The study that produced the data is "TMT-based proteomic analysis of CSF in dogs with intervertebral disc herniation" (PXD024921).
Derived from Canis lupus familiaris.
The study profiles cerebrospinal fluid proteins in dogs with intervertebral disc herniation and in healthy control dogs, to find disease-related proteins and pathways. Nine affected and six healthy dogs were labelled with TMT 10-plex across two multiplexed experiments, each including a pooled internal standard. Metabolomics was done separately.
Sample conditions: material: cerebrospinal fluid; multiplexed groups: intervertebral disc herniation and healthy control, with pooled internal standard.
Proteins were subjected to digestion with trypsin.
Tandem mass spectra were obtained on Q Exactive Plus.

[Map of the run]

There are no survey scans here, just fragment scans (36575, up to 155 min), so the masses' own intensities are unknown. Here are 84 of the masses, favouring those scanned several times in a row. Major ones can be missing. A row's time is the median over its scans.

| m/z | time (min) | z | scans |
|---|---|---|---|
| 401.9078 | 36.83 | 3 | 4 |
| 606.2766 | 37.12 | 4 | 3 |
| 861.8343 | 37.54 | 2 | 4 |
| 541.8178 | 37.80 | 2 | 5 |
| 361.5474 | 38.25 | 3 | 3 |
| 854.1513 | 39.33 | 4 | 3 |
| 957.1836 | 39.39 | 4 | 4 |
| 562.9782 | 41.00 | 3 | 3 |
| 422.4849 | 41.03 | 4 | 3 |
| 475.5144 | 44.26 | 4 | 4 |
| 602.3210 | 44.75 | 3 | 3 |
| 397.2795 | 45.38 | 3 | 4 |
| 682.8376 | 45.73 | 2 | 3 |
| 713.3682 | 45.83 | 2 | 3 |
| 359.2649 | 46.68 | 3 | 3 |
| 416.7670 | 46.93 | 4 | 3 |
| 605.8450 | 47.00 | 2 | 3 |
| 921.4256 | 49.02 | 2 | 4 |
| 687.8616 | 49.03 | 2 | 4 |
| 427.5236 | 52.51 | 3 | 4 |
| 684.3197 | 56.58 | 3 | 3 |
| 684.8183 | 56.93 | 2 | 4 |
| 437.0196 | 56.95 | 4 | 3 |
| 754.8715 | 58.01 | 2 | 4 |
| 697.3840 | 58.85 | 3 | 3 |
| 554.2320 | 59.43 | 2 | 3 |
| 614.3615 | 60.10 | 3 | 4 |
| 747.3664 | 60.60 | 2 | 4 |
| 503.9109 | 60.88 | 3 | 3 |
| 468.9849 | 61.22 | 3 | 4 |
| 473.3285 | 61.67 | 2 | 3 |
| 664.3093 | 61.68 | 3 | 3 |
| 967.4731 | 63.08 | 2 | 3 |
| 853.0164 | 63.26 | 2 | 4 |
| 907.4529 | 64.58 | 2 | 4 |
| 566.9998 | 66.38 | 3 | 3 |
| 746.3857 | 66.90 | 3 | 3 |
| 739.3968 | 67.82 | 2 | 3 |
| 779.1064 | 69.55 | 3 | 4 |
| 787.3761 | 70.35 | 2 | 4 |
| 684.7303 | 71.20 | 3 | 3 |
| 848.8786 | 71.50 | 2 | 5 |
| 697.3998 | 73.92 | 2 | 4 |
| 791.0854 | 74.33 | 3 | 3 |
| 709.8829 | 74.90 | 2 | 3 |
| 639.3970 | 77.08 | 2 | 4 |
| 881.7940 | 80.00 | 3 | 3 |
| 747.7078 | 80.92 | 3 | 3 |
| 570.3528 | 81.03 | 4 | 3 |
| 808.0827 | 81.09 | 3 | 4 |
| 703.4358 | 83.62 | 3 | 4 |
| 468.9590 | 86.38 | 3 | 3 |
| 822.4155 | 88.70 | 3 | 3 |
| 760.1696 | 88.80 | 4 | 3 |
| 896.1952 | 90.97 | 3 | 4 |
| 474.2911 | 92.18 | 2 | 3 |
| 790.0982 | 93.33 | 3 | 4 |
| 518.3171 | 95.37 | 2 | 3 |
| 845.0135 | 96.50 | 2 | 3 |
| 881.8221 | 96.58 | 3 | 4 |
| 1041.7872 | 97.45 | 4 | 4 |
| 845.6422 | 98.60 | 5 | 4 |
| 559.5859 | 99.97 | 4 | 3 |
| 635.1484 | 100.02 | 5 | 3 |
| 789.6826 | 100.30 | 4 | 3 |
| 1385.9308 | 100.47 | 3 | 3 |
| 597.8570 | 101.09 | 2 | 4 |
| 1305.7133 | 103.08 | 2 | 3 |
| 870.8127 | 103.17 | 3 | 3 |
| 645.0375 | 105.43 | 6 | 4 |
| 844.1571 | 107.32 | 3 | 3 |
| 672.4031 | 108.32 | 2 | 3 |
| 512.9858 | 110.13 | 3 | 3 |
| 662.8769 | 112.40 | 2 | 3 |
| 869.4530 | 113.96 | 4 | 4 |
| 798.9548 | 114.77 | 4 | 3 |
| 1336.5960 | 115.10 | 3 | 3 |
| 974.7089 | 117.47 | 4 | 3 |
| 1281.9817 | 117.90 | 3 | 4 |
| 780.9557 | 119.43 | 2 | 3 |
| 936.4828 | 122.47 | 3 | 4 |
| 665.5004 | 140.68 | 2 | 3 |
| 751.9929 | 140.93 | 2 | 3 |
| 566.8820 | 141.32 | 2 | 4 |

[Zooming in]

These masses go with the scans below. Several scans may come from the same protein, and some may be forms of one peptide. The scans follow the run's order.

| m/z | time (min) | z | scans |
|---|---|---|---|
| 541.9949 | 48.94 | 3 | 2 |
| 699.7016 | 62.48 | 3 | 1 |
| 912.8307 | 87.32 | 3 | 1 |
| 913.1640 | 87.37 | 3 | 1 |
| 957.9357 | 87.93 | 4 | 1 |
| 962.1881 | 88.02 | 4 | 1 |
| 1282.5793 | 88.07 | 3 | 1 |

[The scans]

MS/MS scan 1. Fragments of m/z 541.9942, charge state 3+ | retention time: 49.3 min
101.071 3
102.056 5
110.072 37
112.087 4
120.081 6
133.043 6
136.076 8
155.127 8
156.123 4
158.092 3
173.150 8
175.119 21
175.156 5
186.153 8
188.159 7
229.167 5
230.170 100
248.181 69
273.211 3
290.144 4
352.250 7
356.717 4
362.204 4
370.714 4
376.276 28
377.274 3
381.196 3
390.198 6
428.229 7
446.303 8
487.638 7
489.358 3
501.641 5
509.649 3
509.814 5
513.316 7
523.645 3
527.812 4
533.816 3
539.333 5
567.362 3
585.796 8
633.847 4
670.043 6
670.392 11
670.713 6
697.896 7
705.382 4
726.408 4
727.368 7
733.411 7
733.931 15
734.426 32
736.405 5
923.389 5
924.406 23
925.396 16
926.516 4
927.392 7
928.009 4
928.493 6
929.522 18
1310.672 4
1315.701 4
Fragment assignments: {"376.276": "y1 +K[TMT6plex]", "446.303": "y4++ +GTK[TMT6plex]", "567.362": "y6++ +LE", "390.198": "b1 +[TMT6plex]-C[Carbamidomethyl]", "362.204": "a1", "102.056": "imm(E)", "133.043": "imm(C(cam))", "230.170": "intact tag"}
Rank 1: [TMT6plex]-C[Carbamidomethyl]TLEGTK[TMT6plex]K[TMT6plex]
Estimated confidence: 90%

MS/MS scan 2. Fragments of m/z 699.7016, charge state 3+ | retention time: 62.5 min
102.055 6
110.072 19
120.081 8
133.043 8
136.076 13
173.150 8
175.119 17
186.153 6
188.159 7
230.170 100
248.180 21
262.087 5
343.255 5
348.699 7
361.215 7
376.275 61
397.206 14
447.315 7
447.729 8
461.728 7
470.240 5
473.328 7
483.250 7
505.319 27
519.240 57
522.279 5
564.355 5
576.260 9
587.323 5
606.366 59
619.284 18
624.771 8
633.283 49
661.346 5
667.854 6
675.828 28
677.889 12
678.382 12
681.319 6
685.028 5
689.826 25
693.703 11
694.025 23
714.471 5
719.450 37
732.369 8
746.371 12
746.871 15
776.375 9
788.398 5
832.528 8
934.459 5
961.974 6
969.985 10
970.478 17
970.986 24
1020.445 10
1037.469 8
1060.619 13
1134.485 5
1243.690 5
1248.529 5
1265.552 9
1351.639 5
Fragment assignments: {"376.275": "y1 +K[TMT6plex]", "505.319": "y2 +E", "606.366": "y3 +T", "719.450": "y4 +L", "832.528": "y5 +L", "1060.619": "y7 +NN", "522.279": "b2 +[TMT6plex]-YE", "678.382": "b3 +R", "397.206": "b4++ +D", "461.728": "b5++ +E", "1037.469": "b6 +D", "519.240": "b6++", "576.260": "b7++ +N", "1265.552": "b8 +N", "633.283": "b8++", "689.826": "b9++ +L", "746.371": "b10++ +L", "661.346": "b3-NH3", "776.375": "b4-NH3", "1020.445": "b6-NH3", "1134.485": "b7-NH3", "1248.529": "b8-NH3", "624.771": "b8-NH3++", "681.319": "b9-NH3++", "693.703": "p-H2O+++", "694.025": "p-NH3+++", "102.055": "imm(E)", "136.076": "imm(Y)", "230.170": "intact tag", "746.871": "b10++ isotope"}
Rank 1: [TMT6plex]-YERDEDNNLLTEK[TMT6plex]
Estimated confidence: 99%

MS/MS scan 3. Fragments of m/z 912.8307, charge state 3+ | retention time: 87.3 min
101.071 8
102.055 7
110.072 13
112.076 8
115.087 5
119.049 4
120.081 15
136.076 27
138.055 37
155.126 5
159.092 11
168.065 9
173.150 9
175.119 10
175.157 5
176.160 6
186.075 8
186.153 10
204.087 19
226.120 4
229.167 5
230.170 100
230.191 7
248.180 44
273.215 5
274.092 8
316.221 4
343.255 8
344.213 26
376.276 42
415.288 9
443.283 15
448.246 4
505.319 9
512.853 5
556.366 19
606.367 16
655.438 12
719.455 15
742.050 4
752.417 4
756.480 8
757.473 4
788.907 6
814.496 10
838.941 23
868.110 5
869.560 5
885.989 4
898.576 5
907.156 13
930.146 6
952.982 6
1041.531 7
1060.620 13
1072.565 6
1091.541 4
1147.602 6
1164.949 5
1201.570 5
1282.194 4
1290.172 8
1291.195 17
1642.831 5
Relative to scan 2, the neutral mass is about 639.39 Da heavier. The peaks in common include scan 2's y1, y2, y3, y4 and y7. Shifted by that mass, divided by the ion's charge: that scan's b6++ to 838.941 (b12++ here), b8++ to 952.982 (b14++ here).
Fragment assignments: {"376.276": "y1 +K[TMT6plex]", "505.319": "y2 +E", "606.367": "y3 +T", "719.455": "y4 +L", "1060.620": "y7 +NNL", "1041.531": "y15++", "1147.602": "y17++ +LV", "344.213": "b1 +[TMT6plex]-N", "443.283": "b2 +V", "556.366": "b3 +L", "655.438": "b4 +V", "756.480": "b5 +T", "869.560": "b6 +L", "838.941": "b12++", "952.982": "b14++ +NN", "316.221": "a1", "415.288": "a2", "907.156": "p-NH3+++", "102.055": "imm(E)", "136.076": "imm(Y)", "230.170": "intact tag"}
Rank 1: [TMT6plex]-NVLVTLYERDEDNNLLTEK[TMT6plex]
Estimated confidence: 99%

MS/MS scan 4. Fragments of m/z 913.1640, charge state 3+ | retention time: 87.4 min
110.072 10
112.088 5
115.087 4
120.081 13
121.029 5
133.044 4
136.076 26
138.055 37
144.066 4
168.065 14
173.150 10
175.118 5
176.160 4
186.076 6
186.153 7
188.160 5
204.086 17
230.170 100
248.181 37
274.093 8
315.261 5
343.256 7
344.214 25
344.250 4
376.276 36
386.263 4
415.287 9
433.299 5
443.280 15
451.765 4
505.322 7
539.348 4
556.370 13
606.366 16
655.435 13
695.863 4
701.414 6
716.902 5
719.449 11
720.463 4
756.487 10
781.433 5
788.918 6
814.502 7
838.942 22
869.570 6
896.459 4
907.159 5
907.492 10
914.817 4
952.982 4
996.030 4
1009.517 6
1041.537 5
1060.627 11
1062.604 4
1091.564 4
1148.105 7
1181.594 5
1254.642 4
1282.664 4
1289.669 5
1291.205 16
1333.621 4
Fragment assignments: {"376.276": "y1 +K[TMT6plex]", "505.322": "y2 +E", "606.366": "y3 +T", "719.449": "y4 +L", "1060.627": "y7 +NNL", "1041.537": "y15++", "344.214": "b1 +[TMT6plex]-N", "443.280": "b2 +V", "556.370": "b3 +L", "655.435": "b4 +V", "756.487": "b5 +T", "869.570": "b6 +L", "716.902": "b10++", "781.433": "b11++ +E", "838.942": "b12++ +D", "952.982": "b14++ +NN", "1009.517": "b15++ +L", "539.348": "b3-NH3", "415.287": "a2", "907.159": "p-NH3+++", "112.088": "imm(R-NH3)", "136.076": "imm(Y)", "230.170": "intact tag", "907.492": "p-NH3+++ isotope"}
Rank 1: [TMT6plex]-NVLVTLYERDEDNNLLTEK[TMT6plex] picked at isotope +1
Estimated confidence: 90%

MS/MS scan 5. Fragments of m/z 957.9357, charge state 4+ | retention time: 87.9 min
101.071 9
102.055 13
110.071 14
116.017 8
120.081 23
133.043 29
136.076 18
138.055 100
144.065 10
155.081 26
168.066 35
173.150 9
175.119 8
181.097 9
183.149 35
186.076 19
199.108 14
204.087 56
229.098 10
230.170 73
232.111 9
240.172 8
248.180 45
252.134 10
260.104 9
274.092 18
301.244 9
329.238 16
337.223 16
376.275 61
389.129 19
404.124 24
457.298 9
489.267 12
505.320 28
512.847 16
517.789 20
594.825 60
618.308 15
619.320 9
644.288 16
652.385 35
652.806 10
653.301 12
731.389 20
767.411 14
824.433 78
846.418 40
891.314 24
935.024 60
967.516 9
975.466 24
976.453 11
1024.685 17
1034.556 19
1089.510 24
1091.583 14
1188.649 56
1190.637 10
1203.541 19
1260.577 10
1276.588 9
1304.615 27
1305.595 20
Fragment assignments: {"376.275": "y1 +K[TMT6plex]", "505.320": "y2 +E", "652.385": "y3 +F", "767.411": "y4 +D", "824.433": "y5 +G", "1034.556": "y7 +PI", "517.789": "y7++", "1091.583": "y8 +G", "1188.649": "y9 +P", "594.825": "y9++", "329.238": "b1 +[TMT6plex]-V", "489.267": "b2 +C[Carbamidomethyl]", "618.308": "b3 +E", "731.389": "b4 +L", "846.418": "b5 +D", "975.466": "b6 +E", "1089.510": "b7 +N", "1203.541": "b8 +N", "1304.615": "b9 +T", "301.244": "a1", "155.081": "PG internal", "181.097": "TP-H2O internal", "199.108": "TP internal", "229.098": "PM internal", "232.111": "C[Carbamidomethyl]V-CO internal", "252.134": "PGP internal", "260.104": "C[Carbamidomethyl]V internal", "389.129": "PMC[Carbamidomethyl] internal", "404.124": "C[Carbamidomethyl]QD internal", "101.071": "imm(Q)", "102.055": "imm(E)", "120.081": "imm(F)", "133.043": "imm(C(cam))", "230.170": "intact tag"}
Rank 1: [TMT6plex]-VC[Carbamidomethyl]ELDENNTPMC[Carbamidomethyl]VC[Carbamidomethyl]QDPTSC[Carbamidomethyl]PGPIGDFEK[TMT6plex] picked at isotope +1
Estimated confidence: 98%

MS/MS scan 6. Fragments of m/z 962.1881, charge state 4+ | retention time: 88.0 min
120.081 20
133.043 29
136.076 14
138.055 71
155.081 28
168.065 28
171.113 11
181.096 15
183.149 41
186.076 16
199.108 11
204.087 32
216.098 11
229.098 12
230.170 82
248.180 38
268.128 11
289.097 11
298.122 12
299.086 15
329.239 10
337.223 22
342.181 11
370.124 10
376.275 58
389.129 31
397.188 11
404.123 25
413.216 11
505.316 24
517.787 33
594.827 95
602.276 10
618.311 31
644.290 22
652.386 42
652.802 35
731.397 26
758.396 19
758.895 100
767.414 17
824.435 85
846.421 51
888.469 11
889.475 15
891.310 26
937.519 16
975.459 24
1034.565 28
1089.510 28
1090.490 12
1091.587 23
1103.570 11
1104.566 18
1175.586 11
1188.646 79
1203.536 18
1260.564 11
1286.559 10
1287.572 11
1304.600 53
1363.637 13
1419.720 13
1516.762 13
Fragment assignments: {"376.275": "y1 +K[TMT6plex]", "505.316": "y2 +E", "652.386": "y3 +F", "767.414": "y4 +D", "824.435": "y5 +G", "937.519": "y6 +I", "1034.565": "y7 +P", "517.787": "y7++", "1091.587": "y8 +G", "1188.646": "y9 +P", "594.827": "y9++", "329.239": "b1 +[TMT6plex]-V", "618.311": "b3 +C[Carbamidomethyl]E", "731.397": "b4 +L", "846.421": "b5 +D", "975.459": "b6 +E", "1089.510": "b7 +N", "1304.600": "b9 +NT", "1287.572": "b9-NH3", "155.081": "PG internal", "171.113": "IG internal", "181.096": "TP-H2O internal", "199.108": "TP internal", "216.098": "NT internal", "289.097": "C[Carbamidomethyl]Q internal", "404.123": "C[Carbamidomethyl]QD internal", "120.081": "imm(F)", "133.043": "imm(C(cam))", "230.170": "intact tag"}
Rank 1: [TMT6plex]-VC[Carbamidomethyl]ELDENNTPM[Oxidation]C[Carbamidomethyl]VC[Carbamidomethyl]QDPTSC[Carbamidomethyl]PGPIGDFEK[TMT6plex] picked at isotope +2
Estimated confidence: 75%
Other possibilities: [TMT6plex]-VC[Carbamidomethyl]ELDENNTP[Oxidation]MC[Carbamidomethyl]VC[Carbamidomethyl]QDPTSC[Carbamidomethyl]PGPIGDFEK[TMT6plex] picked at isotope +2 [10%]; [TMT6plex]-VC[Carbamidomethyl]ELDENNTPMC[Carbamidomethyl]VC[Carbamidomethyl]QDP[Oxidation]TSC[Carbamidomethyl]PGPIGDFEK[TMT6plex] picked at isotope +2 [10%]
The peaks do not settle the modification site.

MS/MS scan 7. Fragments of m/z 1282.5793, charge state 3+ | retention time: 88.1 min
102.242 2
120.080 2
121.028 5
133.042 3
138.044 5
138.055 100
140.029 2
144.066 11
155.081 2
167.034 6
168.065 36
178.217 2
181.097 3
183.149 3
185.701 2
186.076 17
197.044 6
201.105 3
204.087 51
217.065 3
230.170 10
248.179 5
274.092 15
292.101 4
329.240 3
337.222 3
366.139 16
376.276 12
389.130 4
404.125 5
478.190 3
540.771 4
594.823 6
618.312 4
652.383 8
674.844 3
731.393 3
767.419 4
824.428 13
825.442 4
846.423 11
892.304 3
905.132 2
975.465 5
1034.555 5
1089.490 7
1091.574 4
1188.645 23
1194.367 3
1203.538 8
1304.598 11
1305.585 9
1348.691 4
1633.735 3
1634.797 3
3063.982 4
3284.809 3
Fragment assignments: {"376.276": "y1 +K[TMT6plex]", "652.383": "y3 +FE", "767.419": "y4 +D", "824.428": "y5 +G", "1034.555": "y7 +PI", "1091.574": "y8 +G", "1188.645": "y9 +P", "594.823": "y9++", "1348.691": "y10 +C[Carbamidomethyl]", "674.844": "y10++", "329.240": "b1 +[TMT6plex]-V", "618.312": "b3 +C[Carbamidomethyl]E", "731.393": "b4 +L", "846.423": "b5 +D", "975.465": "b6 +E", "1089.490": "b7 +N", "1203.538": "b8 +N", "1304.598": "b9 +T", "404.125": "C[Carbamidomethyl]QD internal", "120.080": "imm(F)", "133.042": "imm(C(cam))", "230.170": "intact tag"}
Rank 1: [TMT6plex]-VC[Carbamidomethyl]ELDENNTPM[Oxidation]C[Carbamidomethyl]VC[Carbamidomethyl]QDPTSC[Carbamidomethyl]PGPIGDFEK[TMT6plex] picked at isotope +2
Estimated confidence: 80%
Other possibilities: [TMT6plex]-VC[Carbamidomethyl]ELDENNTP[Oxidation]MC[Carbamidomethyl]VC[Carbamidomethyl]QDPTSC[Carbamidomethyl]PGPIGDFEK[TMT6plex] picked at isotope +2 [10%]; [TMT6plex]-VC[Carbamidomethyl]ELDENNTPMC[Carbamidomethyl]VC[Carbamidomethyl]QDP[Oxidation]TSC[Carbamidomethyl]PGPIGDFEK[TMT6plex] picked at isotope +2 [10%]
The peaks do not settle the modification site.

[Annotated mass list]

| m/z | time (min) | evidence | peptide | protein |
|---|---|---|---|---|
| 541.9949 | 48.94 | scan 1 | [TMT6plex]-C[Carbamidomethyl]TLEGTK[TMT6plex]K[TMT6plex] | SPARC |
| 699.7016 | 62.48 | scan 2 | [TMT6plex]-YERDEDNNLLTEK[TMT6plex] | SPARC |
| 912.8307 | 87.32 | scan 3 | [TMT6plex]-NVLVTLYERDEDNNLLTEK[TMT6plex] | SPARC |
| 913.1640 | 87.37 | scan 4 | [TMT6plex]-NVLVTLYERDEDNNLLTEK[TMT6plex] picked at isotope +1 | SPARC |
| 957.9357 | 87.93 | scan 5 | [TMT6plex]-VC[Carbamidomethyl]ELDENNTPMC[Carbamidomethyl]VC[Carbamidomethyl]QDPTSC[Carbamidomethyl]PGPIGDFEK[TMT6plex] picked at isotope +1 | SPARC |
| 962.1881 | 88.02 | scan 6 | [TMT6plex]-VC[Carbamidomethyl]ELDENNTPM[Oxidation]C[Carbamidomethyl]VC[Carbamidomethyl]QDPTSC[Carbamidomethyl]PGPIGDFEK[TMT6plex] picked at isotope +2 (site uncertain) | SPARC |
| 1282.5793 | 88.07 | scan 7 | [TMT6plex]-VC[Carbamidomethyl]ELDENNTPM[Oxidation]C[Carbamidomethyl]VC[Carbamidomethyl]QDPTSC[Carbamidomethyl]PGPIGDFEK[TMT6plex] picked at isotope +2 (site uncertain) | SPARC |

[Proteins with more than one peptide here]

- Scans 1, 2, 3, 4, 5, 6 and 7: 4 peptides of SPARC (SPARC, A0A8I3MWF4). These scans cover residues 101-129, 149-156 and 192-210 of its 322 residues.